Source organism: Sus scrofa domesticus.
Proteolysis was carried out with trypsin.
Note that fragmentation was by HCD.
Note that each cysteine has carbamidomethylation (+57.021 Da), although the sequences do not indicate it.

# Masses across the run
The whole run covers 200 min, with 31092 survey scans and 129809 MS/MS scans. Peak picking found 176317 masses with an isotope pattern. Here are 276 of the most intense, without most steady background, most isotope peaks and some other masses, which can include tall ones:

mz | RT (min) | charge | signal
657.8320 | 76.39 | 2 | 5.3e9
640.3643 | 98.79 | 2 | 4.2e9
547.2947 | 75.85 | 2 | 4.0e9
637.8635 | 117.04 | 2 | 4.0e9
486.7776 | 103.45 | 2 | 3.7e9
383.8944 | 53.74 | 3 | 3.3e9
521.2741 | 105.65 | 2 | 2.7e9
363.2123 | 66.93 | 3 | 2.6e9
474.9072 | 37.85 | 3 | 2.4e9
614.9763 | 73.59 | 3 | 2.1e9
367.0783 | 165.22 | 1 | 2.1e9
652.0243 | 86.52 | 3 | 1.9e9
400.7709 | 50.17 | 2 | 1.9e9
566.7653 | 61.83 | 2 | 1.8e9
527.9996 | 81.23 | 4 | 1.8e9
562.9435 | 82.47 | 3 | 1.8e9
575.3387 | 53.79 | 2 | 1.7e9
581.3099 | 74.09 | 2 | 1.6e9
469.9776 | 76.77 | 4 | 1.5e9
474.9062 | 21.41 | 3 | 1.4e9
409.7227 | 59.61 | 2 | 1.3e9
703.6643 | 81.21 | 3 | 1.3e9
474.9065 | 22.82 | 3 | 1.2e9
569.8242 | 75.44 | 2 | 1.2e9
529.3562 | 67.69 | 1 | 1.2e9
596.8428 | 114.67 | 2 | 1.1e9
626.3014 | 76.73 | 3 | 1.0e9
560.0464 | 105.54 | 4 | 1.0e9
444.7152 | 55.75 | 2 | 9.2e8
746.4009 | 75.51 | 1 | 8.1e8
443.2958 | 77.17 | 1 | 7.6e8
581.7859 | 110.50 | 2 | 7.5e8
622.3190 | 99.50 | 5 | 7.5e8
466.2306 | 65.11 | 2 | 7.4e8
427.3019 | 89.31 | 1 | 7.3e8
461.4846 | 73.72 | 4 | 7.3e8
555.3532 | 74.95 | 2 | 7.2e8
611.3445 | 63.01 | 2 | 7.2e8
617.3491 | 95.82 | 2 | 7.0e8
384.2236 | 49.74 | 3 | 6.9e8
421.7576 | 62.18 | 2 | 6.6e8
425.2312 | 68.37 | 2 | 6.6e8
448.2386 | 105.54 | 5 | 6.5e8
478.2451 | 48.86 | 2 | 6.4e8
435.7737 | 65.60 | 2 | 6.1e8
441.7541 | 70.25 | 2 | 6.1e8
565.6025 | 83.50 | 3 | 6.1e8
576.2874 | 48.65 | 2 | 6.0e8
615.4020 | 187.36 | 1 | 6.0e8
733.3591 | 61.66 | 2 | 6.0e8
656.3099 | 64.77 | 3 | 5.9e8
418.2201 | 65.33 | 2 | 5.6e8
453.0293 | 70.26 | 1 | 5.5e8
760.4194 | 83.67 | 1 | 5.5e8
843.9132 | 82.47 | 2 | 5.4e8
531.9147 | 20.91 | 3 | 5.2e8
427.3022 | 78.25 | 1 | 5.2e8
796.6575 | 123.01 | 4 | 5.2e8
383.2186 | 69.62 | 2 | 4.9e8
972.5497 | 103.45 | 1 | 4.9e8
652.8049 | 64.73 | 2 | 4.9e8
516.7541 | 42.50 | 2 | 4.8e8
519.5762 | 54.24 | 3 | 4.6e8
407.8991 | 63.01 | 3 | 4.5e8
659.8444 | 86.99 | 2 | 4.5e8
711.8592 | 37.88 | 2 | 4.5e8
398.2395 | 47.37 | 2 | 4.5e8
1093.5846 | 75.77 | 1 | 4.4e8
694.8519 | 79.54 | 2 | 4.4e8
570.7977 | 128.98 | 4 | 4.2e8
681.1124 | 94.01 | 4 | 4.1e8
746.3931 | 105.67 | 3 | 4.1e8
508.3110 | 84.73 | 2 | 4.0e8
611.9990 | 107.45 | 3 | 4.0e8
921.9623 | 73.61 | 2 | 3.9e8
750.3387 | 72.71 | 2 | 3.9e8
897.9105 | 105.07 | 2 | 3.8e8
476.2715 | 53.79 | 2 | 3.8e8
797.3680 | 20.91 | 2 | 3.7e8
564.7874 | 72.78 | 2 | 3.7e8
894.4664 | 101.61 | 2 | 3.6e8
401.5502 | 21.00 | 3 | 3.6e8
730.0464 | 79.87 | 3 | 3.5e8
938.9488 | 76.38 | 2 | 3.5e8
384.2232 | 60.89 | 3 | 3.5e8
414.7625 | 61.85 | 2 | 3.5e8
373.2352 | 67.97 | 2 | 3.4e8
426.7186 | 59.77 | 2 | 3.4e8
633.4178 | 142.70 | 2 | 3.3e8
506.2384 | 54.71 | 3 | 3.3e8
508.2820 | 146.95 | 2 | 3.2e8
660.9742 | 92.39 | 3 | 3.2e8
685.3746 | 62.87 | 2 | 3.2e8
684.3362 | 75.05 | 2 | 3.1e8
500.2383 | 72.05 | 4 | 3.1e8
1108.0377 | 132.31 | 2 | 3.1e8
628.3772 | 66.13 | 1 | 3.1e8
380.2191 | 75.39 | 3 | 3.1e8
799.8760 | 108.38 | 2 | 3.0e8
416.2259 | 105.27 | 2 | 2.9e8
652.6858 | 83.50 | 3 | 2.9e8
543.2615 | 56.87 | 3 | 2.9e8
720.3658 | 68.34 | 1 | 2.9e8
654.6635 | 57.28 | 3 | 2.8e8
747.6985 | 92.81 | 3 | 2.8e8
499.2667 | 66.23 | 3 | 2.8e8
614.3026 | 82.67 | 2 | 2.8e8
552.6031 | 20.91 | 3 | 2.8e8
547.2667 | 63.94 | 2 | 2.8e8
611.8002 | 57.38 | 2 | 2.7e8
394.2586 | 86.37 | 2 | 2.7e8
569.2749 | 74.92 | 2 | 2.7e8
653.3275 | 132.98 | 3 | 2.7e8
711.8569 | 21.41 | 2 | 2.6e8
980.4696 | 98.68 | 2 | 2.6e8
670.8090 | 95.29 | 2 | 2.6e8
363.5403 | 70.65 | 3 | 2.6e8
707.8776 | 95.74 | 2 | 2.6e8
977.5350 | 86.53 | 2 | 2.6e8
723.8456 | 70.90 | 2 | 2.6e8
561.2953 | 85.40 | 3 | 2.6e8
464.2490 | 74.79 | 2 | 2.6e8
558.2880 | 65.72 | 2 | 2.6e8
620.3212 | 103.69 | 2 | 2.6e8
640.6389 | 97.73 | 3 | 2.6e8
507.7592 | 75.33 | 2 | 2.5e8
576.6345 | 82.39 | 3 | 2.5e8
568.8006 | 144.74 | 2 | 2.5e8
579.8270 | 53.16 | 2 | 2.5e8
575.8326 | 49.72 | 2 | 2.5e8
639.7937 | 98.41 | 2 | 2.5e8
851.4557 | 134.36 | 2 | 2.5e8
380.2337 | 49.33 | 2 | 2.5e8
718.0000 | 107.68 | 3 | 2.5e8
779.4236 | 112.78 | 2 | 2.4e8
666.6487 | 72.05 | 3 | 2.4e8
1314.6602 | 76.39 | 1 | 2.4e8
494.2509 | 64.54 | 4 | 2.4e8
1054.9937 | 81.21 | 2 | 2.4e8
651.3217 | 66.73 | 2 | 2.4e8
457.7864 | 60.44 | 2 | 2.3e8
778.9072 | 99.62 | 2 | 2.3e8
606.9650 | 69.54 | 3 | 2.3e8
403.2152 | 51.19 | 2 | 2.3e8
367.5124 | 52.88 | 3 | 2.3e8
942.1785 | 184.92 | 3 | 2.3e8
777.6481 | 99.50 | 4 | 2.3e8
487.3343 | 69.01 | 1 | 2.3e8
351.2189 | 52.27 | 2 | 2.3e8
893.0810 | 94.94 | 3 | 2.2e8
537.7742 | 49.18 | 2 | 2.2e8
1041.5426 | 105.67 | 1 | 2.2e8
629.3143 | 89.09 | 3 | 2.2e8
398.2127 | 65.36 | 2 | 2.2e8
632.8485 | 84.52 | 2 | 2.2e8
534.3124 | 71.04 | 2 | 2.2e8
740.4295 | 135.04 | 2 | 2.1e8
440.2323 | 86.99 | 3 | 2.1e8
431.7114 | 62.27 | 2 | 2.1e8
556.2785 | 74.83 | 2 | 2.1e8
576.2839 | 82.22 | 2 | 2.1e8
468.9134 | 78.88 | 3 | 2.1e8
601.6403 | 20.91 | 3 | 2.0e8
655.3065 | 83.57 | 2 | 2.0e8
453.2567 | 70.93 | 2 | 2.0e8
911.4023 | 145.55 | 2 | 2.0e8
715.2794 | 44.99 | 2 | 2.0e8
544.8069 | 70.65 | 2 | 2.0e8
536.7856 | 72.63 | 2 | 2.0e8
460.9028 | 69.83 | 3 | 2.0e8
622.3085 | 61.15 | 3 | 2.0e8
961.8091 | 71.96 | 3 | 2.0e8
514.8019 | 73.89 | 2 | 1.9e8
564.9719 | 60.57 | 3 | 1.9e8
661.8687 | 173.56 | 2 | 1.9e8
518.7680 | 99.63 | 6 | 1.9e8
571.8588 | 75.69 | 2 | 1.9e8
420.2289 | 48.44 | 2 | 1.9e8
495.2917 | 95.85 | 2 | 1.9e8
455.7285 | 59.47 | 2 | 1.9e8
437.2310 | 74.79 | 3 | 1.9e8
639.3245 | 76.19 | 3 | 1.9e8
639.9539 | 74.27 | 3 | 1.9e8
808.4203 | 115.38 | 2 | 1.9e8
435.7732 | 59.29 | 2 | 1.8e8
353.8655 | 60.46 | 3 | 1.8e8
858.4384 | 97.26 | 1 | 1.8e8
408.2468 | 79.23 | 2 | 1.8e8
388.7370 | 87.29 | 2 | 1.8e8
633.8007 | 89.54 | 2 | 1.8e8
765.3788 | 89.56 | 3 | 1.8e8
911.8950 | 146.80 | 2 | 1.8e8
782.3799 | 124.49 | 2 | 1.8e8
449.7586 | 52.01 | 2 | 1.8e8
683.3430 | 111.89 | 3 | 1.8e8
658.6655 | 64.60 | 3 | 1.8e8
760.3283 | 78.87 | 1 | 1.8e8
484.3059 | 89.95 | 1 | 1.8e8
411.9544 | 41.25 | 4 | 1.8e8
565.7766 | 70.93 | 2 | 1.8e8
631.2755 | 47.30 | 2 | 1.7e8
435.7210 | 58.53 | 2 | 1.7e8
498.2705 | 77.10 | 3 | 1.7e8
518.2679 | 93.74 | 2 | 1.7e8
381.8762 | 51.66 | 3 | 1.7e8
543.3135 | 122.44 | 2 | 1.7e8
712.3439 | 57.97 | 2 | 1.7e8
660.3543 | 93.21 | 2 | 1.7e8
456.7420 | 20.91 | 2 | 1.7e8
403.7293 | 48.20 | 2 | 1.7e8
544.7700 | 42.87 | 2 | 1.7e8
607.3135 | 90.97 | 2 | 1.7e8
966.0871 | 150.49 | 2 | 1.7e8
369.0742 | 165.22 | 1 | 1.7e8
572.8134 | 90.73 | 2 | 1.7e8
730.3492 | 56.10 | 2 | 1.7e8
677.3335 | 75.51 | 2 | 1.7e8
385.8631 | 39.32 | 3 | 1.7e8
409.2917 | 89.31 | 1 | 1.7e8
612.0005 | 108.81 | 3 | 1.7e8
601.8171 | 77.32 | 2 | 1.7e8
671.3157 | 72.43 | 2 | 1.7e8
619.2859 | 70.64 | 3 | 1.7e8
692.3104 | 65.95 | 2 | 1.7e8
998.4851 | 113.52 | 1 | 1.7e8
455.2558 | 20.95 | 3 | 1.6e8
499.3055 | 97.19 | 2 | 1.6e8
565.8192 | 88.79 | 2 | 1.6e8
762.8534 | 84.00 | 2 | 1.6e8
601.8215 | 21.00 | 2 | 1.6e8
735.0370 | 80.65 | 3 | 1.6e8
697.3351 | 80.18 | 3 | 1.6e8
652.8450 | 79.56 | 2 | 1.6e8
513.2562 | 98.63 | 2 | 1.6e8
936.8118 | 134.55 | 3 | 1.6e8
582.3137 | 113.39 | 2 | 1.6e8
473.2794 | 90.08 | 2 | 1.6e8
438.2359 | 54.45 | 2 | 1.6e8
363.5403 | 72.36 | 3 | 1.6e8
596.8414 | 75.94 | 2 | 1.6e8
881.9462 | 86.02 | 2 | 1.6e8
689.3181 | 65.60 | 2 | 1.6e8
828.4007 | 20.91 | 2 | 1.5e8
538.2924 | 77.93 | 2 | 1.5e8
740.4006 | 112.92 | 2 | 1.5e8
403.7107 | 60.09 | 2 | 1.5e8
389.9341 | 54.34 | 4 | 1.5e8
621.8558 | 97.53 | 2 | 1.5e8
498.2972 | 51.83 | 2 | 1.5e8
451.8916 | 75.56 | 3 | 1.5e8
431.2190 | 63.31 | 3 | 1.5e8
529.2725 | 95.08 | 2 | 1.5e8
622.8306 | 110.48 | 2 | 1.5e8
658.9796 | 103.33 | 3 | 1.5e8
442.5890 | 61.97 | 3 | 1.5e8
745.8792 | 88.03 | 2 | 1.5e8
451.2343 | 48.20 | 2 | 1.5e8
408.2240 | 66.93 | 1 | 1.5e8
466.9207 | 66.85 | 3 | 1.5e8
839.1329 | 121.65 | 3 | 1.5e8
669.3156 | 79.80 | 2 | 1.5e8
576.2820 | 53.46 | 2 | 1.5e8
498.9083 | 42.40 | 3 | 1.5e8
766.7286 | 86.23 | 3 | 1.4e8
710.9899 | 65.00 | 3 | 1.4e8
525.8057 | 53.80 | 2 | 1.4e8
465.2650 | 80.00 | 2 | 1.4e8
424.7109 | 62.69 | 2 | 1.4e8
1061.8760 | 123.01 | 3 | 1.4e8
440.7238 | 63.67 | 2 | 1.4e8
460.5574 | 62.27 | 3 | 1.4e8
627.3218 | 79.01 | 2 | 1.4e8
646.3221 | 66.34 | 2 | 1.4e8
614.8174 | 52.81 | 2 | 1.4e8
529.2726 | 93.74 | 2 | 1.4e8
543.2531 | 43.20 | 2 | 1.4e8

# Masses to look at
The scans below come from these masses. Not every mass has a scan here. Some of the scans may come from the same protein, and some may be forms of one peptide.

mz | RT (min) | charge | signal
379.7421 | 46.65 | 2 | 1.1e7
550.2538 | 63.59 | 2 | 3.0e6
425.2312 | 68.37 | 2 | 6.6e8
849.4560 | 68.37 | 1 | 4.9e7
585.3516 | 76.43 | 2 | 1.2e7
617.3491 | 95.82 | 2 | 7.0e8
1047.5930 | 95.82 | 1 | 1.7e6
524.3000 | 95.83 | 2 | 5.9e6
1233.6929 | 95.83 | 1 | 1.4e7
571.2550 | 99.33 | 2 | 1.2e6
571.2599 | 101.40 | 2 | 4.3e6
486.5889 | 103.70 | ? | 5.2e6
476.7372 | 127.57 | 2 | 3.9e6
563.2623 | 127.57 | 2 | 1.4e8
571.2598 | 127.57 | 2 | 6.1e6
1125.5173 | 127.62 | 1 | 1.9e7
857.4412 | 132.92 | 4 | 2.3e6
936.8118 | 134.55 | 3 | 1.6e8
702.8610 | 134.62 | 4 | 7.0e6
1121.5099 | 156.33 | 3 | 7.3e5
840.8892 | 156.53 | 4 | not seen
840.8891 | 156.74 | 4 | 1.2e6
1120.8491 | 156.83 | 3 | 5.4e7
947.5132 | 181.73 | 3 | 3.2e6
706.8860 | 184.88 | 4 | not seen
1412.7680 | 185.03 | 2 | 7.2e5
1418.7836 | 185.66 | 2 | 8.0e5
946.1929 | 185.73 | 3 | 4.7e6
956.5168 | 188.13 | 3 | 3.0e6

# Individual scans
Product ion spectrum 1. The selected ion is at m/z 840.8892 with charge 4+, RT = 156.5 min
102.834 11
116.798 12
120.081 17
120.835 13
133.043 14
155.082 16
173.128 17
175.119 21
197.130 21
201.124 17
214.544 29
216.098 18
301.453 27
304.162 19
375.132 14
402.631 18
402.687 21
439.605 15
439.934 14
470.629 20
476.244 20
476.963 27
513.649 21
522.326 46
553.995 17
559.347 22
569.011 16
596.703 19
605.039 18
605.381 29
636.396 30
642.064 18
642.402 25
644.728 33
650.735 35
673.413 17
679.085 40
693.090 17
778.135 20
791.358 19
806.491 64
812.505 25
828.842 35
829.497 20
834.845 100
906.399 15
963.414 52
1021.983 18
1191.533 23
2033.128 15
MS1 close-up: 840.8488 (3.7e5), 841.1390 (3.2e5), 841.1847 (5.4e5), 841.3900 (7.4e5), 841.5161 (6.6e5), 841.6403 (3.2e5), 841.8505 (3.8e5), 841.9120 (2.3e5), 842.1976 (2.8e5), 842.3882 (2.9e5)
Identified fragments: 175.119 -> y(1)+ +R; 304.162 -> y(2)+ +E; 476.244 -> y(4)+ +AT; 791.358 -> y(6)+ +WE; 906.399 -> y(7)+ +D; 963.414 -> y(8)+ +G; 1191.533 -> y(10)+ +DL; 1021.983 -> y(18)++; 216.098 -> b(2)+ +TN; 133.043 -> C(cam) immonium
Peptide matches: {"TNADLVSLSQECPGIEPVCVDLGDWEATER": "good, 90%"}
Source protein: a variant or close relative of Carbonyl reductase [NADPH] 2 (CBR2, Q29529)

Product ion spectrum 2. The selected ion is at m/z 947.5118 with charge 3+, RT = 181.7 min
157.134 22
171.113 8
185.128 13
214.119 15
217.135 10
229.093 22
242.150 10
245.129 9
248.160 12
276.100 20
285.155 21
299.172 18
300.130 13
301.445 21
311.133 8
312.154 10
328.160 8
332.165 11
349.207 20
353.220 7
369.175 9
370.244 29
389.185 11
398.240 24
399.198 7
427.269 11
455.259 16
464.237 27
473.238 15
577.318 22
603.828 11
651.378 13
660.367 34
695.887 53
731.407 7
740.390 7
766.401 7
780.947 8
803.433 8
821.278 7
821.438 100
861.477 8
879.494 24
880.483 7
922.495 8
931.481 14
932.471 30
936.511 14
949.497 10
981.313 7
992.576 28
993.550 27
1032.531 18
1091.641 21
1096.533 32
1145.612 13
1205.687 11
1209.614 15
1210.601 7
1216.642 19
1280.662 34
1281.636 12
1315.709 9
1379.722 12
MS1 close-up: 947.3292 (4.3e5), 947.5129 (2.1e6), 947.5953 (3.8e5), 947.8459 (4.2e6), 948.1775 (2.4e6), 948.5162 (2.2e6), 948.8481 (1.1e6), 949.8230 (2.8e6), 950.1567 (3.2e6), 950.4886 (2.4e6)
Identified fragments: 248.160 -> y(2)+ +TK; 349.207 -> y(3)+ +T; 464.237 -> y(4)+ +D; 577.318 -> y(5)+ +L; 821.438 -> y(7)+ +PF; 949.497 -> y(8)+ +Q; 1096.533 -> y(9)+ +M[Oxidation]; 1209.614 -> y(10)+ +L; 1280.662 -> y(11)+ +A; 1379.722 -> y(12)+ +V; 185.128 -> b(2)+ +AL; 242.150 -> b(3)+ +G; 299.172 -> b(4)+ +G; 398.240 -> b(5)+ +V; 455.259 -> b(6)+ +G; 651.378 -> b(8)+ +PV; 766.401 -> b(9)+ +D; 879.494 -> b(10)+ +L; 992.576 -> b(11)+ +L; 1091.641 -> b(12)+ +V; 1205.687 -> b(13)+ +N; 803.433 -> y(7)-H2O+; 931.481 -> y(8)-H2O+; 932.471 -> y(8)-NH3+; 1032.531 -> y(9)-CH4SO+; 1145.612 -> y(10)-CH4SO+; 861.477 -> b(10)-H2O+; 157.134 -> a(2)+; 370.244 -> a(5)+; 427.269 -> a(6)+; 171.113 -> internal-LG; 214.119 -> internal-VN; 217.135 -> internal-PF-CO; 229.093 -> internal-NN; 245.129 -> internal-PF; 276.100 -> internal-M[Oxidation]Q; 300.130 -> internal-NNA; 312.154 -> internal-PVD; 328.160 -> internal-VNN; 332.165 -> internal-ALM[Oxidation]; 353.220 -> internal-VGPV; 369.175 -> internal-GPVD; 389.185 -> internal-LM[Oxidation]Q; 399.198 -> internal-VNNA; 473.238 -> internal-PFLD
Peptide matches: {"ALGGVGPVDLLVNNAAVALM[Oxidation]QPFLDTTK": "firm, 99%"}
Source protein: Carbonyl reductase [NADPH] 2 (CBR2, Q29529)

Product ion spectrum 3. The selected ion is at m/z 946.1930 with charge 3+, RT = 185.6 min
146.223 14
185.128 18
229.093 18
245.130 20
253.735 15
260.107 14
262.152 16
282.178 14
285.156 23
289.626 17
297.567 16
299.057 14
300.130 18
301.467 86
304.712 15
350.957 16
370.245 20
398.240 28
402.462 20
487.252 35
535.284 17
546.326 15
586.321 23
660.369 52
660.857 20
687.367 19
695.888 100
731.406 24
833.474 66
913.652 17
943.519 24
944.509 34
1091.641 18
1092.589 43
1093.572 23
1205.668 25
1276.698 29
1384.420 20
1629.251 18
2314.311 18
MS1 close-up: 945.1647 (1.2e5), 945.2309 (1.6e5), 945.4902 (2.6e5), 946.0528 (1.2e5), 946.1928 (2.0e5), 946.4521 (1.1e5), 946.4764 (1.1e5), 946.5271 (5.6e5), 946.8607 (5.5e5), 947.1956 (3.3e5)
Identified fragments: 833.474 -> y(7)+; 1092.589 -> y(9)+ +MQ; 1276.698 -> y(11)+ +AL; 185.128 -> b(2)+ +AL; 398.240 -> b(5)+ +GGV; 1091.641 -> b(12)+; 1205.668 -> b(13)+ +N; 943.519 -> y(8)-H2O+; 944.509 -> y(8)-NH3+; 370.245 -> a(5)+; 300.130 -> internal-NNA; 487.252 -> internal-PFLE; 586.321 -> internal-PFLEV; 687.367 -> internal-PFLEVT
Peptide matches: {"ALGGVGPVDLLVNNAAVALMQPFLEVTK": "good, 90%"}
Source protein: a variant or close relative of Carbonyl reductase [NADPH] 2 (CBR2, Q29529)

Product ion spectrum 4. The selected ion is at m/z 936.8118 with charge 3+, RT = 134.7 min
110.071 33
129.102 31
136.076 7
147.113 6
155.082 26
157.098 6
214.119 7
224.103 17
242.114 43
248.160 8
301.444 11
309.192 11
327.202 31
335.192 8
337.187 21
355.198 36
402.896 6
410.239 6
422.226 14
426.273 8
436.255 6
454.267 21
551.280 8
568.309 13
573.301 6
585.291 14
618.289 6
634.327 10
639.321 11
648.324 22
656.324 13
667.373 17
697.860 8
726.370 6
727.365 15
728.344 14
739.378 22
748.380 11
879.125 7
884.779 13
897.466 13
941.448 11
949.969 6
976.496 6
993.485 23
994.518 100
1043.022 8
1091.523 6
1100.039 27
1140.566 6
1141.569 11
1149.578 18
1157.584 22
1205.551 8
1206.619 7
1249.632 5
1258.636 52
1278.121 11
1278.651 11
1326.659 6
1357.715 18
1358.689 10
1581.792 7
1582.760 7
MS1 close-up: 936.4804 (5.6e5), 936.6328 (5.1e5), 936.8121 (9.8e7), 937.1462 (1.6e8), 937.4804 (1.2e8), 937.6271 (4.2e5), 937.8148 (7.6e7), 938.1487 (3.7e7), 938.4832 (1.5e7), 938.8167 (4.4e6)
Identified fragments: 147.113 -> y(1)+ +K; 248.160 -> y(2)+ +T; 335.192 -> y(3)+ +S; 422.226 -> y(4)+ +S; 585.291 -> y(5)+ +Y; 656.324 -> y(6)+ +A; 727.365 -> y(7)+ +A; 897.466 -> y(9)+ +GL; 994.518 -> y(10)+ +P; 1157.584 -> y(11)+ +Y; 1258.636 -> y(12)+ +T; 1581.792 -> y(15)+ +SHV; 949.969 -> y(18)++ +SMV; 993.485 -> y(19)++ +S; 1043.022 -> y(20)++ +V; 1100.039 -> y(21)++ +N; 1149.578 -> y(22)++ +V; 1249.632 -> y(24)++ +SI; 1326.659 -> y(26)++ +PG; 884.779 -> y(26)+++; 157.098 -> b(2)+ +GV; 726.370 -> b(15)++; 1140.566 -> y(11)-NH3+; 739.378 -> y(14)-NH3++; 941.448 -> y(18)-NH3++; 1091.523 -> y(21)-NH3++; 129.102 -> a(2)+; 155.082 -> internal-PG; 214.119 -> internal-VN; 224.103 -> internal-PGS-H2O; 242.114 -> internal-PGS; 327.202 -> internal-IVN; 355.198 -> internal-PGSI; 410.239 -> internal-PGLAA; 426.273 -> internal-IVNV; 454.267 -> internal-PGSIV; 568.309 -> internal-PGSIVN; 573.301 -> internal-PGLAAY; 110.071 -> H immonium; 136.076 -> Y immonium
Peptide matches: {"GVPGSIVNVSSMVSHVTYPGLAAYSSTK": "firm, 99%"}
Source protein: Carbonyl reductase [NADPH] 2 (CBR2, Q29529)

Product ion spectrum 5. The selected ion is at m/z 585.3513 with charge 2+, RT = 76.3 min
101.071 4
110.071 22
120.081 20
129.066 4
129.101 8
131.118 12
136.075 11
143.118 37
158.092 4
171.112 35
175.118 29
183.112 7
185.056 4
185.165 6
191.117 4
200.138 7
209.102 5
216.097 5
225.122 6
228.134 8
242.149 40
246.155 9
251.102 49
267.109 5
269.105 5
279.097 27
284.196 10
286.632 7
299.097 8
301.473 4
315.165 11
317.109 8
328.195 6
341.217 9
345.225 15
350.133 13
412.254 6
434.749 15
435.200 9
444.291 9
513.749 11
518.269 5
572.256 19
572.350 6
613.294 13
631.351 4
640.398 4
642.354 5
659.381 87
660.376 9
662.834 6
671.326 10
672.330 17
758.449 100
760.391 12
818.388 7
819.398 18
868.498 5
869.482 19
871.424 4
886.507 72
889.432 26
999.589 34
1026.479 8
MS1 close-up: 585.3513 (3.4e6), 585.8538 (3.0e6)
Identified fragments: 175.118 -> y(1)+ +R; 246.155 -> y(2)+ +A; 345.225 -> y(3)+ +V; 444.291 -> y(4)+ +V; 572.350 -> y(5)+ +Q; 659.381 -> y(6)+ +S; 758.449 -> y(7)+ +V; 886.507 -> y(8)+ +Q; 999.589 -> y(9)+ +I; 171.112 -> b(2)+ +AV; 284.196 -> b(3)+ +I; 412.254 -> b(4)+ +Q; 158.092 -> y(1)-NH3+; 328.195 -> y(3)-NH3+; 642.354 -> y(6)-NH3+; 868.498 -> y(8)-H2O+; 869.482 -> y(8)-NH3+; 434.749 -> y(8)-H2O++; 143.118 -> a(2)+; 200.138 -> internal-QV-CO; 216.097 -> internal-SQ; 228.134 -> internal-QV; 242.149 -> internal-IQ; 315.165 -> internal-QVS; 341.217 -> internal-VIQ; 101.071 -> Q immonium
Peptide matches: {"AVIQVSQVVAR": "firm, 99%"}
Source protein: a variant or close relative of Carbonyl reductase [NADPH] 2 (CBR2, Q29529)

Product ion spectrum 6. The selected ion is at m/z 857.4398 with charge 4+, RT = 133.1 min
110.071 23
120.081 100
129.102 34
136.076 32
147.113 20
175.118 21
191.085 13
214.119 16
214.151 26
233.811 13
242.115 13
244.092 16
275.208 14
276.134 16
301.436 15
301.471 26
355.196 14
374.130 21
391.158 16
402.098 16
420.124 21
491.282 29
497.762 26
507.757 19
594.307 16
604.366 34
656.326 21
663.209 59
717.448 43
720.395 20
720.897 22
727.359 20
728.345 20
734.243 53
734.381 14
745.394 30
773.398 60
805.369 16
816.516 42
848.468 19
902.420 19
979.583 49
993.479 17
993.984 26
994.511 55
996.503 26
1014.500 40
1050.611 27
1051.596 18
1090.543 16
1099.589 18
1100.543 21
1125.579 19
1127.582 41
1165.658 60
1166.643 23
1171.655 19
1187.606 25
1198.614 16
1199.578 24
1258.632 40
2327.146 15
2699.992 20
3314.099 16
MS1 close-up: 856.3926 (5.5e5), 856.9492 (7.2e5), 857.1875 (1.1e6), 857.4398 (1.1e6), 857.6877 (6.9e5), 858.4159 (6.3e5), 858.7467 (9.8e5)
Identified fragments: 147.113 -> y(1)+ +K; 656.326 -> y(6)+; 727.359 -> y(7)+ +A; 994.511 -> y(10)+ +PGL; 497.762 -> y(10)++; 1258.632 -> y(12)+ +TY; 993.479 -> y(19)++; 773.398 -> b(7)+; 1014.500 -> b(10)+ +PGS; 507.757 -> b(10)++; 1127.582 -> b(11)+ +I; 720.395 -> b(14)++ +VNV; 129.102 -> y(1)-H2O+; 996.503 -> b(10)-H2O+; 1125.579 -> b(22)-H2O++; 191.085 -> a(2)+; 1099.589 -> a(11)+; 242.115 -> internal-PGS; 355.196 -> internal-PGSI; 110.071 -> H immonium; 136.076 -> Y immonium; 720.897 -> b(14)++ isotope; 993.984 -> y(19)++ isotope
Peptide matches: {"SMIERGVPGSIVNVSSMVSHVTYPGLAAYSSTK with an M+2 precursor": "good, 85%"}
Source protein: Carbonyl reductase [NADPH] 2 (CBR2, Q29529)

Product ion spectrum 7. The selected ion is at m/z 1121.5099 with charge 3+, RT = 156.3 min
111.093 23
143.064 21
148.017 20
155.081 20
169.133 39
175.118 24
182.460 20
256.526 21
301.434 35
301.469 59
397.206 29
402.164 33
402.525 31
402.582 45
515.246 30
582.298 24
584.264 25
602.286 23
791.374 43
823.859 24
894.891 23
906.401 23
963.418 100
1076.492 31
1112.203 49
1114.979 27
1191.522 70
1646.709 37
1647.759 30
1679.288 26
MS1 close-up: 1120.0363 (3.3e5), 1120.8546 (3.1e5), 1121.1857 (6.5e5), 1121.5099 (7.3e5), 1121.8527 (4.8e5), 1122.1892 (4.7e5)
Identified fragments: 175.118 -> y(1)+ +R; 791.374 -> y(6)+; 906.401 -> y(7)+ +D; 963.418 -> y(8)+ +G; 1076.492 -> y(9)+ +L; 1191.522 -> y(10)+ +D; 402.164 -> b(4)+; 515.246 -> b(5)+ +L; 397.206 -> internal-PGIE
Peptide matches: {"TNADLVSLSQ[Deamidated]ECPGIEPVCVDLGDWEATER with an M+1 precursor": "tentative, 55%", "TNADLVSLSQECPGIEPVCVDLGDWEATER with an M+2 precursor": "speculative, 35%"}
Source protein: a variant or close relative of Carbonyl reductase [NADPH] 2 (CBR2, Q29529)

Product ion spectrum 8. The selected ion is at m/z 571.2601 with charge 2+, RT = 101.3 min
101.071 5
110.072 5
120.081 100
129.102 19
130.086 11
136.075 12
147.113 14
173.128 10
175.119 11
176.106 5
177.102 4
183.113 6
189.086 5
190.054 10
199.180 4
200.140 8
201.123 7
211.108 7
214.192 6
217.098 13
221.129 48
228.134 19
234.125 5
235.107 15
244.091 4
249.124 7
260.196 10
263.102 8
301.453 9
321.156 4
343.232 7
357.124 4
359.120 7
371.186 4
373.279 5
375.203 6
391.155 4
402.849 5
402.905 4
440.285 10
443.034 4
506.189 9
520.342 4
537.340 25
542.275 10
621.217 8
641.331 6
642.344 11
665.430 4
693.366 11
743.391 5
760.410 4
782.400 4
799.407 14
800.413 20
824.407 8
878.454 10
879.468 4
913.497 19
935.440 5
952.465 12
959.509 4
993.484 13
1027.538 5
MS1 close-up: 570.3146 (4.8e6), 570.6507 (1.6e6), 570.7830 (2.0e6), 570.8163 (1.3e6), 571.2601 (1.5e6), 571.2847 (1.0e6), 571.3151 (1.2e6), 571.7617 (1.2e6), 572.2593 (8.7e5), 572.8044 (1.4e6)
Identified fragments: 175.119 -> y(1)+ +R; 693.366 -> y(6)+; 824.407 -> y(7)+ +M; 952.465 -> y(8)+ +Q; 190.054 -> b(1)+ +[Acetyl]-M[Oxidation]; 935.440 -> y(8)-NH3+; 101.071 -> Q immonium; 120.081 -> F immonium
Peptide matches: {"[Acetyl]-M[Oxidation]QMNFSGLR": "firm, 98%"}
Source protein: Carbonyl reductase [NADPH] 2 (CBR2, Q29529)

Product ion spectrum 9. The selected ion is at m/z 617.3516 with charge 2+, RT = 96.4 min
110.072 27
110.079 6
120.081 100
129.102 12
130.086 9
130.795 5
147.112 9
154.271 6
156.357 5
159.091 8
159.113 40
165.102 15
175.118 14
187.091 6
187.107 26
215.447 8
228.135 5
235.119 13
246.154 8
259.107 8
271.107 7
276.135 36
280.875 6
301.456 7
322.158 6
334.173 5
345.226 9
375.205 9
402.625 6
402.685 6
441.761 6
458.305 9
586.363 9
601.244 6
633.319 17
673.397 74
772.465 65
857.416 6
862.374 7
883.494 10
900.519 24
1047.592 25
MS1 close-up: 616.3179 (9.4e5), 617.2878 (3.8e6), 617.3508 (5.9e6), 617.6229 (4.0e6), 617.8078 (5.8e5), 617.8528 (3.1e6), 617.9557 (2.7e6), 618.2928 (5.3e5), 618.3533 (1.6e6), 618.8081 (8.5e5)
Identified fragments: 175.118 -> y(1)+ +R; 246.154 -> y(2)+ +A; 345.226 -> y(3)+ +V; 458.305 -> y(4)+ +I; 586.363 -> y(5)+ +Q; 673.397 -> y(6)+ +S; 772.465 -> y(7)+ +V; 900.519 -> y(8)+ +Q; 1047.592 -> y(9)+ +F; 187.107 -> b(2)+ +SV; 334.173 -> b(3)+ +F; 883.494 -> y(8)-NH3+; 441.761 -> y(8)-H2O++; 159.113 -> a(2)+; 228.135 -> internal-QV; 276.135 -> internal-FQ; 120.081 -> F immonium
Peptide matches: {"SVFQVSQIVAR": "firm, 99%"}
Source protein: Carbonyl reductase [NADPH] 2 (CBR2, Q29529)

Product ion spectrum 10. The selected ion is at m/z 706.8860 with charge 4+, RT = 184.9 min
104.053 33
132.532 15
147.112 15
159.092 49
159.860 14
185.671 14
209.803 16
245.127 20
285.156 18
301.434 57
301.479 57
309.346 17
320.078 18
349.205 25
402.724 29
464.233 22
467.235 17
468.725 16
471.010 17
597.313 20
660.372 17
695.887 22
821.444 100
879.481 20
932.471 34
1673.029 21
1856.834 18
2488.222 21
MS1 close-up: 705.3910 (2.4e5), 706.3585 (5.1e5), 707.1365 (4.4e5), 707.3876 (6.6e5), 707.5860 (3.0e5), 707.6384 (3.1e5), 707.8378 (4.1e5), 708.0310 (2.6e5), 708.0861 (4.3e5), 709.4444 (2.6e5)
Relative to scan 2, this peptide measures about 16.00 Da lighter. Recurring here: that scan's b(10)+, y(3)+, y(4)+ and y(7)+.
Identified fragments: 147.112 -> y(1)+ +K; 349.205 -> y(3)+ +TT; 464.233 -> y(4)+ +D; 821.444 -> y(7)+ +PFL; 597.313 -> y(10)++ +LMQ; 879.481 -> b(10)+; 932.471 -> y(8)-NH3+; 104.053 -> M immonium
Peptide matches: {"ALGGVGPVDLLVNNAAVALMQPFLDTTK": "tentative, 60%"}
Source protein: Carbonyl reductase [NADPH] 2 (CBR2, Q29529), if the peptide is right

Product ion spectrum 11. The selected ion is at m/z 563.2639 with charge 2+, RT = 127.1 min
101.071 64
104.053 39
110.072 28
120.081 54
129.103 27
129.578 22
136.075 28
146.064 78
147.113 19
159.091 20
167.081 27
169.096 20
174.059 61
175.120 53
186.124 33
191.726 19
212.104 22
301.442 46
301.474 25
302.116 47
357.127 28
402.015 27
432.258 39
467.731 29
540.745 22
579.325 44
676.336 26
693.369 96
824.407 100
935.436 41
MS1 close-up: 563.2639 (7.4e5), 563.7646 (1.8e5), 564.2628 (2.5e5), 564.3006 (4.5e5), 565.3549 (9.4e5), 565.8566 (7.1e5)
Relative to scan 8, the neutral mass is about 15.99 Da lighter. Shared peaks include scan 8's y(1)+, y(6)+ and y(7)+. Moved by the same mass: that scan's b(1)+ to 174.059.
Identified fragments: 175.120 -> y(1)+ +R; 432.258 -> y(4)+ +SGL; 579.325 -> y(5)+ +F; 693.369 -> y(6)+ +N; 824.407 -> y(7)+ +M; 174.059 -> b(1)+ +[Acetyl]-M; 302.116 -> b(2)+ +Q; 676.336 -> y(6)-NH3+; 935.436 -> y(8)-NH3+; 467.731 -> y(8)-H2O++; 146.064 -> a(1)+; 101.071 -> Q immonium; 104.053 -> M immonium; 120.081 -> F immonium
Peptide matches: {"[Acetyl]-MQMNFSGLR": "firm, 99%"}
Source protein: Carbonyl reductase [NADPH] 2 (CBR2, Q29529)

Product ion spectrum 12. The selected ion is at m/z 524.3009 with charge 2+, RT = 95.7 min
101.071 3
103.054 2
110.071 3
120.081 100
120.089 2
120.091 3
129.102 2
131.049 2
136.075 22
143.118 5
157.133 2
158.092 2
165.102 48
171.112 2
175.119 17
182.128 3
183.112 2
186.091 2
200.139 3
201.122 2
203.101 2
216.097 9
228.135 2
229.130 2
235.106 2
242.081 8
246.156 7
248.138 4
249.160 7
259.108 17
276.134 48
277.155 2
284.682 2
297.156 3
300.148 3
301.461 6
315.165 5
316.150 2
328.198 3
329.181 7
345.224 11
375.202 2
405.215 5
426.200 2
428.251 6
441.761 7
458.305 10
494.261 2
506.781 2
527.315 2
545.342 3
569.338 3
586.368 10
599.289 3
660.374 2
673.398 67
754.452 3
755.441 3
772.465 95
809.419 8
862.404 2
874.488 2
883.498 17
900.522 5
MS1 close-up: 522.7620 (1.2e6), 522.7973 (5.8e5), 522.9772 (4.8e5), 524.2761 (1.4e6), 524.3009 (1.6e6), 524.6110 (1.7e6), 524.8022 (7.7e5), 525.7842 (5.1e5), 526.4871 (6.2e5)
Compared with scan 9, the neutral mass is about 186.10 Da lighter. The two peak together, so the shorter may have broken off the longer in the ion source. Recurring here: that scan's y(1)+, y(2)+, y(3)+, y(4)+, y(5)+, y(6)+, y(7)+ and y(8)+.
Identified fragments: 175.119 -> y(1)+ +R; 246.156 -> y(2)+ +A; 345.224 -> y(3)+ +V; 458.305 -> y(4)+ +I; 586.368 -> y(5)+ +Q; 673.398 -> y(6)+ +S; 772.465 -> y(7)+ +V; 900.522 -> y(8)+ +Q; 276.134 -> b(2)+ +FQ; 375.202 -> b(3)+ +V; 158.092 -> y(1)-NH3+; 229.130 -> y(2)-NH3+; 328.198 -> y(3)-NH3+; 569.338 -> y(5)-NH3+; 754.452 -> y(7)-H2O+; 755.441 -> y(7)-NH3+; 883.498 -> y(8)-NH3+; 441.761 -> y(8)-H2O++; 259.108 -> b(2)-NH3+; 248.138 -> a(2)+; 143.118 -> internal-VA-CO; 171.112 -> internal-VA; 200.139 -> internal-QV-CO; 216.097 -> internal-SQ; 228.135 -> internal-QV; 297.156 -> internal-QVS-H2O; 315.165 -> internal-QVS; 329.181 -> internal-SQI; 428.251 -> internal-VSQI; 101.071 -> Q immonium; 120.081 -> F immonium
Peptide matches: {"FQVSQIVAR": "firm, 99%"}
Source protein: Carbonyl reductase [NADPH] 2 (CBR2, Q29529)

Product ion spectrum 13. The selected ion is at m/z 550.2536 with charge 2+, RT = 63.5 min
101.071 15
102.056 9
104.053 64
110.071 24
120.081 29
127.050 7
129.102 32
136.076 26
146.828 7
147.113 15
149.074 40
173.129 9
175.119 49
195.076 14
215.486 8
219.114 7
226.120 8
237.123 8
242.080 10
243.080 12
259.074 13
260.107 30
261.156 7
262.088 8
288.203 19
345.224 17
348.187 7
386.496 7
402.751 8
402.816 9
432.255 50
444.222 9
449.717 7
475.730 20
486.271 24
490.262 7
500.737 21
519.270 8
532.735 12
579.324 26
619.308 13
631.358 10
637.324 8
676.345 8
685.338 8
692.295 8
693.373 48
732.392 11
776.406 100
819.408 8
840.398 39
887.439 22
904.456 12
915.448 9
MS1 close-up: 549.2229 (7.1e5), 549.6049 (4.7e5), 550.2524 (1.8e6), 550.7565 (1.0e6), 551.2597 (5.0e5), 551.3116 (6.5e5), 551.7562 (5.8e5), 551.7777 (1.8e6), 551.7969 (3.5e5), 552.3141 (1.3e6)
Against scan 11, the neutral mass is about 26.02 Da lighter. The peaks in common include scan 11's y(1)+, y(4)+, y(5)+ and y(6)+.
Identified fragments: 175.119 -> y(1)+ +R; 288.203 -> y(2)+ +L; 345.224 -> y(3)+ +G; 432.255 -> y(4)+ +S; 579.324 -> y(5)+ +F; 693.373 -> y(6)+ +N; 840.398 -> y(7)+ +M[Oxidation]; 260.107 -> b(2)+ +MQ; 676.345 -> y(6)-NH3+; 776.406 -> y(7)-CH4SO+; 904.456 -> y(8)-CH4SO+; 475.730 -> y(8)-H2O++; 243.080 -> b(2)-NH3+; 101.071 -> Q immonium; 104.053 -> M immonium; 120.081 -> F immonium
Peptide matches: {"MQM[Oxidation]NFSGLR": "firm, 99%"}
Source protein: Carbonyl reductase [NADPH] 2 (CBR2, Q29529)

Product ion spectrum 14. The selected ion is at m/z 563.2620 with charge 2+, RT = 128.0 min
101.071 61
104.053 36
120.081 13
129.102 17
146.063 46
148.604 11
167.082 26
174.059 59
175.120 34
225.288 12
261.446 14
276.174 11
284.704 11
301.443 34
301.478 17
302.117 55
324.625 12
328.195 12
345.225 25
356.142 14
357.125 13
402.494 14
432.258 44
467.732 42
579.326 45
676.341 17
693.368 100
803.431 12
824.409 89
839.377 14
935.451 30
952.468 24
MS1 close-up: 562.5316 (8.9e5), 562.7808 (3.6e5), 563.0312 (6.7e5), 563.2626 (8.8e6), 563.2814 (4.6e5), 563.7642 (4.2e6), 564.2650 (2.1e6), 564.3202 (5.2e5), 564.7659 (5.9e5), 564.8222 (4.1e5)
Same precursor as scan 11. Recurring here: that scan's b(1)+, b(2)+, y(1)+, y(4)+, y(5)+, y(6)+ and y(7)+.
Identified fragments: 175.120 -> y(1)+ +R; 345.225 -> y(3)+ +GL; 432.258 -> y(4)+ +S; 579.326 -> y(5)+ +F; 693.368 -> y(6)+ +N; 824.409 -> y(7)+ +M; 952.468 -> y(8)+ +Q; 174.059 -> b(1)+ +[Acetyl]-M; 302.117 -> b(2)+ +Q; 328.195 -> y(3)-NH3+; 676.341 -> y(6)-NH3+; 467.732 -> y(8)-H2O++; 146.063 -> a(1)+; 101.071 -> Q immonium; 104.053 -> M immonium; 120.081 -> F immonium
Peptide matches: {"[Acetyl]-MQMNFSGLR": "firm, 99%"}
Source protein: Carbonyl reductase [NADPH] 2 (CBR2, Q29529)

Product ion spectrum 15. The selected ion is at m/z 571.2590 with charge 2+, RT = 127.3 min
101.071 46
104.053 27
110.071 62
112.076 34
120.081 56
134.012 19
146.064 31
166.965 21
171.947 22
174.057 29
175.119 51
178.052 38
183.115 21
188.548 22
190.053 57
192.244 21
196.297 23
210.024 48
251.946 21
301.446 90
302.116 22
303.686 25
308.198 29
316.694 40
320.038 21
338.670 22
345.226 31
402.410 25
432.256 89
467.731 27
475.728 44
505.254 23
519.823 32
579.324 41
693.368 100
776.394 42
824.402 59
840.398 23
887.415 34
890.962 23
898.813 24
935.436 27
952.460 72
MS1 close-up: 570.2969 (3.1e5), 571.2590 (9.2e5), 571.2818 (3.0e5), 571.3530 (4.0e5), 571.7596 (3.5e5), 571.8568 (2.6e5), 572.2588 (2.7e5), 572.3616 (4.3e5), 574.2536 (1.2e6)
Same precursor as scan 8, but 26 min later. Recurring here: scan 8's b(1)+, y(1)+, y(6)+, y(7)+ and y(8)+.
Identified fragments: 175.119 -> y(1)+ +R; 345.226 -> y(3)+ +GL; 432.256 -> y(4)+ +S; 579.324 -> y(5)+ +F; 693.368 -> y(6)+ +N; 824.402 -> y(7)+ +M; 952.460 -> y(8)+ +Q; 190.053 -> b(1)+ +[Acetyl]-M[Oxidation]; 935.436 -> y(8)-NH3+; 467.731 -> y(8)-H2O++; 101.071 -> Q immonium; 104.053 -> M immonium; 120.081 -> F immonium
Peptide matches: {"[Acetyl]-M[Oxidation]QMNFSGLR": "good, 95%", "[Acetyl]-MQM[Oxidation]NFSGLR": "speculative, 5%"}
Source protein: Carbonyl reductase [NADPH] 2 (CBR2, Q29529)

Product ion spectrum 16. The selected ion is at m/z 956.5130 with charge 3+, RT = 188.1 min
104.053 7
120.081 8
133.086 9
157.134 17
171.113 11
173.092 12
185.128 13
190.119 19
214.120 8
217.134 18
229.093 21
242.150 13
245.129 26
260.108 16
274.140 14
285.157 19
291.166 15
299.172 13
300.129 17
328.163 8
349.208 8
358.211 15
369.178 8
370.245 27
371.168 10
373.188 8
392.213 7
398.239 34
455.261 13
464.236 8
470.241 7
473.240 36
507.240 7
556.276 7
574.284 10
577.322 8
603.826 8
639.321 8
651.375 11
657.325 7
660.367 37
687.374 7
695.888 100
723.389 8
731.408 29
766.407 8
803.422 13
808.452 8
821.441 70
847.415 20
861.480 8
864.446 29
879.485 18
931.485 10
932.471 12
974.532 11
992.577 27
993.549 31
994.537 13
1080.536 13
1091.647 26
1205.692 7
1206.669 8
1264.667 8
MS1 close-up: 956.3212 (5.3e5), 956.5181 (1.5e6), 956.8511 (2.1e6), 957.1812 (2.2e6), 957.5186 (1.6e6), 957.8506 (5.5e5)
Identified fragments: none made
Peptide matches: unassigned

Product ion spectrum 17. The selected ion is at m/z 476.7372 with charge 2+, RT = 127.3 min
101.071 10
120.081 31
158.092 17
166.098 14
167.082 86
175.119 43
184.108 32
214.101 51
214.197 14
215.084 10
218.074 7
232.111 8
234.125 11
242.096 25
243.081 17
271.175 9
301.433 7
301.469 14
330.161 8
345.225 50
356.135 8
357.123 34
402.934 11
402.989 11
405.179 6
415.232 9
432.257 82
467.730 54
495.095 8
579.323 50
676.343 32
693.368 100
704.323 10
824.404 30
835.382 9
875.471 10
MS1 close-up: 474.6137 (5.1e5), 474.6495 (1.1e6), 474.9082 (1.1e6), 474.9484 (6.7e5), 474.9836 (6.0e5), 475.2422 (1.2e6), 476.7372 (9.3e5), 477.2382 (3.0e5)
Relative to scan 13, this peptide measures about 147.03 Da lighter. The peaks in common include that scan's y(1)+, y(3)+, y(4)+, y(5)+ and y(6)+.
Identified fragments: 175.119 -> y(1)+ +R; 345.225 -> y(3)+ +GL; 432.257 -> y(4)+ +S; 579.323 -> y(5)+ +F; 693.368 -> y(6)+ +N; 824.404 -> y(7)+ +M; 158.092 -> y(1)-NH3+; 271.175 -> y(2)-NH3+; 415.232 -> y(4)-NH3+; 676.343 -> y(6)-NH3+; 242.096 -> b(2)-H2O+; 243.081 -> b(2)-NH3+; 356.135 -> b(3)-H2O+; 357.123 -> b(3)-NH3+; 101.071 -> a(1)+; 232.111 -> a(2)+; 467.730 -> parent-H2O++; 120.081 -> F immonium
Peptide matches: {"QMNFSGLR": "firm, 99%"}
Source protein: Carbonyl reductase [NADPH] 2 (CBR2, Q29529)

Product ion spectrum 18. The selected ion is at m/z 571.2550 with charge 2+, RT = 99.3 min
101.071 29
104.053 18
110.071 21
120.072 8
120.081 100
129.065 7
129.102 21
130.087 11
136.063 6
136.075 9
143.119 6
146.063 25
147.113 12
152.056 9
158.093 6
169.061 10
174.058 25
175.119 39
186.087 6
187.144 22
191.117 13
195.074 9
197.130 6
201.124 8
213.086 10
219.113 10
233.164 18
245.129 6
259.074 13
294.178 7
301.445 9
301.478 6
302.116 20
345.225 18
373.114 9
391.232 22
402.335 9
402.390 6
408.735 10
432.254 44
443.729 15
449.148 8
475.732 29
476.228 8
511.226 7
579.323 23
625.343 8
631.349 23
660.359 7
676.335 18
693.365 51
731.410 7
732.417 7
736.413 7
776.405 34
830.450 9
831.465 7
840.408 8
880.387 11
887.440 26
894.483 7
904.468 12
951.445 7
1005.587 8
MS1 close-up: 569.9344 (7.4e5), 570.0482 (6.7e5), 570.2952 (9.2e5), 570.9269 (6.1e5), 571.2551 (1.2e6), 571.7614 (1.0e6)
The same precursor as scan 15, but 28 min earlier. A modification may sit on another residue here, which would move the fragments between the two sites. Shared peaks include scan 15's y(1)+, y(3)+, y(4)+, y(5)+ and y(6)+.
Identified fragments: 175.119 -> y(1)+ +R; 345.225 -> y(3)+ +GL; 432.254 -> y(4)+ +S; 579.323 -> y(5)+ +F; 693.365 -> y(6)+ +N; 840.408 -> y(7)+ +M[Oxidation]; 174.058 -> b(1)+ +[Acetyl]-M; 302.116 -> b(2)+ +Q; 449.148 -> b(3)+ +M[Oxidation]; 158.093 -> y(1)-NH3+; 676.335 -> y(6)-NH3+; 776.405 -> y(7)-CH4SO+; 951.445 -> y(8)-NH3+; 475.732 -> y(8)-H2O++; 476.228 -> y(8)-NH3++; 146.063 -> a(1)+; 101.071 -> Q immonium; 104.053 -> M immonium; 120.081 -> F immonium
Peptide matches: {"[Acetyl]-MQM[Oxidation]NFSGLR": "good, 90%"}
Source protein: Carbonyl reductase [NADPH] 2 (CBR2, Q29529)

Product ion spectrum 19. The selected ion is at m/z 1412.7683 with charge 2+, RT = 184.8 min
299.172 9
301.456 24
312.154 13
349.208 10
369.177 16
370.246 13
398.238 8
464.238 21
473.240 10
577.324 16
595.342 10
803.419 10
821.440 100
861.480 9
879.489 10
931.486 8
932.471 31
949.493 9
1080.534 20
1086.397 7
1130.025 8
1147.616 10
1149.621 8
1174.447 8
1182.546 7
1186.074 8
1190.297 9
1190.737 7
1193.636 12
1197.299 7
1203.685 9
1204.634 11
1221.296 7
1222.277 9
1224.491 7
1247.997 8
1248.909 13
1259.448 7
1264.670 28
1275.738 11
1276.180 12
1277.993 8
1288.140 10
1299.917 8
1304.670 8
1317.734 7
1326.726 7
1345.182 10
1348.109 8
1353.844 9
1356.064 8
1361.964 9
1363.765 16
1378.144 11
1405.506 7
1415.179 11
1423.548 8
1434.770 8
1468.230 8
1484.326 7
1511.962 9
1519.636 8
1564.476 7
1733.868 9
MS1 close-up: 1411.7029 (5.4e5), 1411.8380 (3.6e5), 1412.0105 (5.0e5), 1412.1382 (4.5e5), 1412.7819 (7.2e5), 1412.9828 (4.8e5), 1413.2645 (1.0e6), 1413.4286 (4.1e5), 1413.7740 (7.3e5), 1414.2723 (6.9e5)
Against scan 2, the neutral mass is about 15.99 Da lighter. Shared peaks include that scan's b(4)+, b(5)+, b(10)+, y(3)+, y(4)+, y(5)+, y(7)+ and y(8)+. Moved by the same mass: scan 2's y(9)+ to 1080.534, y(10)+ to 1193.636, y(11)+ to 1264.670.
Identified fragments: 349.208 -> y(3)+ +TTK; 464.238 -> y(4)+ +D; 577.324 -> y(5)+ +L; 821.440 -> y(7)+ +PF; 949.493 -> y(8)+ +Q; 1080.534 -> y(9)+ +M; 1193.636 -> y(10)+ +L; 1264.670 -> y(11)+ +A; 1434.770 -> y(13)+ +AV; 1733.868 -> y(16)+ +NNA; 299.172 -> b(4)+; 398.238 -> b(5)+ +V; 879.489 -> b(10)+; 803.419 -> y(7)-H2O+; 931.486 -> y(8)-H2O+; 932.471 -> y(8)-NH3+; 861.480 -> b(10)-H2O+; 370.246 -> a(5)+; 312.154 -> internal-PVD; 369.177 -> internal-GPVD; 473.240 -> internal-PFLD
Peptide matches: {"ALGGVGPVDLLVNNAAVALMQPFLDTTK": "good, 90%"}
Source protein: Carbonyl reductase [NADPH] 2 (CBR2, Q29529)

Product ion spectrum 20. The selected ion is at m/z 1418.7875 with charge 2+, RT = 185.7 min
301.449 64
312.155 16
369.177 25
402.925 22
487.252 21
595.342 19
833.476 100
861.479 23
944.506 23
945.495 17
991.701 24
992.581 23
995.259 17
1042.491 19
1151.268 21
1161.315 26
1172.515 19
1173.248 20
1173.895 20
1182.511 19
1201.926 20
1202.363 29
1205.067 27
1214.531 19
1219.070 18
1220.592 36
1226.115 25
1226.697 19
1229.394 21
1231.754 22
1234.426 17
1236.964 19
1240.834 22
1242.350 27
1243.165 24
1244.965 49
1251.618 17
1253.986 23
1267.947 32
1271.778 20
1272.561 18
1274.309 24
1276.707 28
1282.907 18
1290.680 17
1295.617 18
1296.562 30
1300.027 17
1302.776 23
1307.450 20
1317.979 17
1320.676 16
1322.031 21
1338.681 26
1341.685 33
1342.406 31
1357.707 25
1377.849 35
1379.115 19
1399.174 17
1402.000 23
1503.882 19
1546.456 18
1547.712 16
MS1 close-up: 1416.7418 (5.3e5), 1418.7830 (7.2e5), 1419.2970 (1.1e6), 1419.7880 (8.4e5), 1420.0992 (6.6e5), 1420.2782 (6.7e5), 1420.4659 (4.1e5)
Identified fragments: 833.476 -> y(7)+; 1276.707 -> y(11)+; 992.581 -> b(11)+; 944.506 -> y(8)-NH3+; 861.479 -> b(10)-H2O+
Peptide matches: {"ALGGVGPVDLLVNNAAVALMQPFLEVTK": "tentative, 60%"}
Source protein: a variant or close relative of Carbonyl reductase [NADPH] 2 (CBR2, Q29529), if the peptide is right

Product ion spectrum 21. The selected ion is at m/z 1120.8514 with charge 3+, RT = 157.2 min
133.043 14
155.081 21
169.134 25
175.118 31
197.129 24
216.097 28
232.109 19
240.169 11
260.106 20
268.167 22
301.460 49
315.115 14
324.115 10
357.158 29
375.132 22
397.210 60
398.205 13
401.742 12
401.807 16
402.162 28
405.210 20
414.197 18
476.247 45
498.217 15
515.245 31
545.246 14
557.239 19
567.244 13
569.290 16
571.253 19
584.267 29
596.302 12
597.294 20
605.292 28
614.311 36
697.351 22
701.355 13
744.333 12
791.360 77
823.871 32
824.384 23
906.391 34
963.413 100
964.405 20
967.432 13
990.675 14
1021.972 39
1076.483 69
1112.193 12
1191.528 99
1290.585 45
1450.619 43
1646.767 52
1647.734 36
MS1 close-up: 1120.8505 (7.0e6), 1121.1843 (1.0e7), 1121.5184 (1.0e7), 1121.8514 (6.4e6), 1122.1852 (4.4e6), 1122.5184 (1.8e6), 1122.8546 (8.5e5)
Same neutral mass as scan 1, in a different charge state. Shared peaks include scan 1's b(2)+, y(1)+, y(4)+, y(6)+, y(7)+, y(8)+, y(10)+ and y(18)++.
Identified fragments: 175.118 -> y(1)+ +R; 405.210 -> y(3)+ +TE; 476.247 -> y(4)+ +A; 605.292 -> y(5)+ +E; 791.360 -> y(6)+ +W; 906.391 -> y(7)+ +D; 963.413 -> y(8)+ +G; 1076.483 -> y(9)+ +L; 1191.528 -> y(10)+ +D; 1290.585 -> y(11)+ +V; 1450.619 -> y(12)+ +C; 1646.767 -> y(14)+ +PV; 823.871 -> y(14)++; 1021.972 -> y(18)++; 216.097 -> b(2)+ +TN; 402.162 -> b(4)+ +AD; 515.245 -> b(5)+ +L; 614.311 -> b(6)+ +V; 701.355 -> b(7)+ +S; 498.217 -> b(5)-NH3+; 596.302 -> b(6)-H2O+; 597.294 -> b(6)-NH3+; 155.081 -> internal-PG; 169.134 -> internal-PV-CO; 197.129 -> internal-PV; 232.109 -> internal-VC-CO; 260.106 -> internal-VC; 268.167 -> internal-PGI; 357.158 -> internal-PVC; 375.132 -> internal-CVD; 397.210 -> internal-PGIE; 414.197 -> internal-NADL; 571.253 -> internal-PVCVD; 133.043 -> C(cam) immonium
Peptide matches: {"TNADLVSLSQECPGIEPVCVDLGDWEATER": "firm, 99%"}
Source protein: a variant or close relative of Carbonyl reductase [NADPH] 2 (CBR2, Q29529)

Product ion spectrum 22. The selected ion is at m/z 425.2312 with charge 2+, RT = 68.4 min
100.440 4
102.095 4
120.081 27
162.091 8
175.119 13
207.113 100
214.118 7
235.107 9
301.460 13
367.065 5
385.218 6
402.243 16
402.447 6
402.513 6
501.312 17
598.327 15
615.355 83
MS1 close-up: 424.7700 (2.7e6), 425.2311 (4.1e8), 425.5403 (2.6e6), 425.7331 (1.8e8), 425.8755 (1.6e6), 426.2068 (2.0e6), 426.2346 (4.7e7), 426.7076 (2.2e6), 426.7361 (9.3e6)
Identified fragments: 175.119 -> y(1)+ +R; 402.243 -> y(3)+ +NL; 501.312 -> y(4)+ +V; 615.355 -> y(5)+ +N; 235.107 -> b(2)+ +SF; 385.218 -> y(3)-NH3+; 598.327 -> y(5)-NH3+; 207.113 -> a(2)+; 214.118 -> internal-NV; 120.081 -> F immonium
Peptide matches: {"SFNVNLR": "firm, 98%"}
Source protein: Carbonyl reductase [NADPH] 2 (CBR2, Q29529)

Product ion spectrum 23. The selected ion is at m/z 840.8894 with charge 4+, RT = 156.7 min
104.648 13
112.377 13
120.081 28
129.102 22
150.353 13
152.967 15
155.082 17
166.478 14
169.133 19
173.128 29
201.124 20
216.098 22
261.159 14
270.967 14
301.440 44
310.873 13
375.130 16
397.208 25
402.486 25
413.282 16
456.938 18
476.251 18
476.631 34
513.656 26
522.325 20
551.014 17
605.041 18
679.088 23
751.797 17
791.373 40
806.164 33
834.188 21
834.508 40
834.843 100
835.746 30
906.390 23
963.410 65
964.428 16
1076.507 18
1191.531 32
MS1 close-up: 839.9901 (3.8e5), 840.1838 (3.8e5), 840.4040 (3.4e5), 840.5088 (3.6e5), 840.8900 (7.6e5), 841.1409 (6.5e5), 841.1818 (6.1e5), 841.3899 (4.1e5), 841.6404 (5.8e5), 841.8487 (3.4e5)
The same precursor as scan 1 and at about the same time. Recurring here: that scan's b(2)+, y(4)+, y(6)+, y(7)+, y(8)+ and y(10)+.
Identified fragments: 476.251 -> y(4)+; 791.373 -> y(6)+ +WE; 906.390 -> y(7)+ +D; 963.410 -> y(8)+ +G; 1076.507 -> y(9)+ +L; 1191.531 -> y(10)+ +D; 216.098 -> b(2)+ +TN; 964.428 -> y(17)-H2O++; 397.208 -> internal-PGIE
Peptide matches: {"TNADLVSLSQECPGIEPVCVDLGDWEATER": "tentative, 60%"}
Source protein: a variant or close relative of Carbonyl reductase [NADPH] 2 (CBR2, Q29529), if the peptide is right

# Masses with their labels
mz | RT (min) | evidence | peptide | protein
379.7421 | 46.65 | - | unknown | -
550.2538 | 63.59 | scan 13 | MQM[Oxidation]NFSGLR | CBR2
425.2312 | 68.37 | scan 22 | SFNVNLR | CBR2
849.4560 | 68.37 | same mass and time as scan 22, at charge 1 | SFNVNLR | CBR2
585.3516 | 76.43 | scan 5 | AVIQVSQVVAR | a variant or close relative of CBR2
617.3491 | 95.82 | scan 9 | SVFQVSQIVAR | CBR2
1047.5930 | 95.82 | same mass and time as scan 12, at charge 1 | FQVSQIVAR | CBR2
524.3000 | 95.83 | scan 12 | FQVSQIVAR | CBR2
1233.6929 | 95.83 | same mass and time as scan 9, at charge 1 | SVFQVSQIVAR | CBR2
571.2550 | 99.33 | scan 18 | [Acetyl]-MQM[Oxidation]NFSGLR | CBR2
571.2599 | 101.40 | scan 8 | [Acetyl]-M[Oxidation]QMNFSGLR | CBR2
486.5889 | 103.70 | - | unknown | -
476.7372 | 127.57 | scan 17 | QMNFSGLR | CBR2
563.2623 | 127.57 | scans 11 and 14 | [Acetyl]-MQMNFSGLR | CBR2
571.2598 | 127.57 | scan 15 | [Acetyl]-M[Oxidation]QMNFSGLR (site uncertain) | CBR2
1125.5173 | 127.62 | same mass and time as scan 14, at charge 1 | [Acetyl]-MQMNFSGLR | CBR2
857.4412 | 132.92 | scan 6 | SMIERGVPGSIVNVSSMVSHVTYPGLAAYSSTK with an M+2 precursor | CBR2
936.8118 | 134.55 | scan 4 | GVPGSIVNVSSMVSHVTYPGLAAYSSTK | CBR2
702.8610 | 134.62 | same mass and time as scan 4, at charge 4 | GVPGSIVNVSSMVSHVTYPGLAAYSSTK | CBR2
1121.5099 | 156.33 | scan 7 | TNADLVSLSQ[Deamidated]ECPGIEPVCVDLGDWEATER with an M+1 precursor (uncertain) | a variant or close relative of CBR2
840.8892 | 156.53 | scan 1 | TNADLVSLSQECPGIEPVCVDLGDWEATER | a variant or close relative of CBR2
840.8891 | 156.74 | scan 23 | TNADLVSLSQECPGIEPVCVDLGDWEATER (uncertain) | a variant or close relative of CBR2, if the peptide is right
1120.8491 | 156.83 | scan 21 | TNADLVSLSQECPGIEPVCVDLGDWEATER | a variant or close relative of CBR2
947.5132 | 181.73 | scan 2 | ALGGVGPVDLLVNNAAVALM[Oxidation]QPFLDTTK | CBR2
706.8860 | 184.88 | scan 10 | ALGGVGPVDLLVNNAAVALMQPFLDTTK (uncertain) | CBR2, if the peptide is right
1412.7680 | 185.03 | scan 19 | ALGGVGPVDLLVNNAAVALMQPFLDTTK | CBR2
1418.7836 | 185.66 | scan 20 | ALGGVGPVDLLVNNAAVALMQPFLEVTK (uncertain) | a variant or close relative of CBR2, if the peptide is right
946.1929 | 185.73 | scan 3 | ALGGVGPVDLLVNNAAVALMQPFLEVTK | a variant or close relative of CBR2
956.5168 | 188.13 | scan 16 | unknown | -

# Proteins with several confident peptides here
- Scans 1, 2, 3, 4, 5, 6, 7, 8, 9, 11, 12, 13, 14, 15, 17, 18, 19, 21 and 22: 11 peptides of Carbonyl reductase [NADPH] 2 (CBR2, Q29529) or of its close relatives. Scans 10, 20 and 23 may belong here too.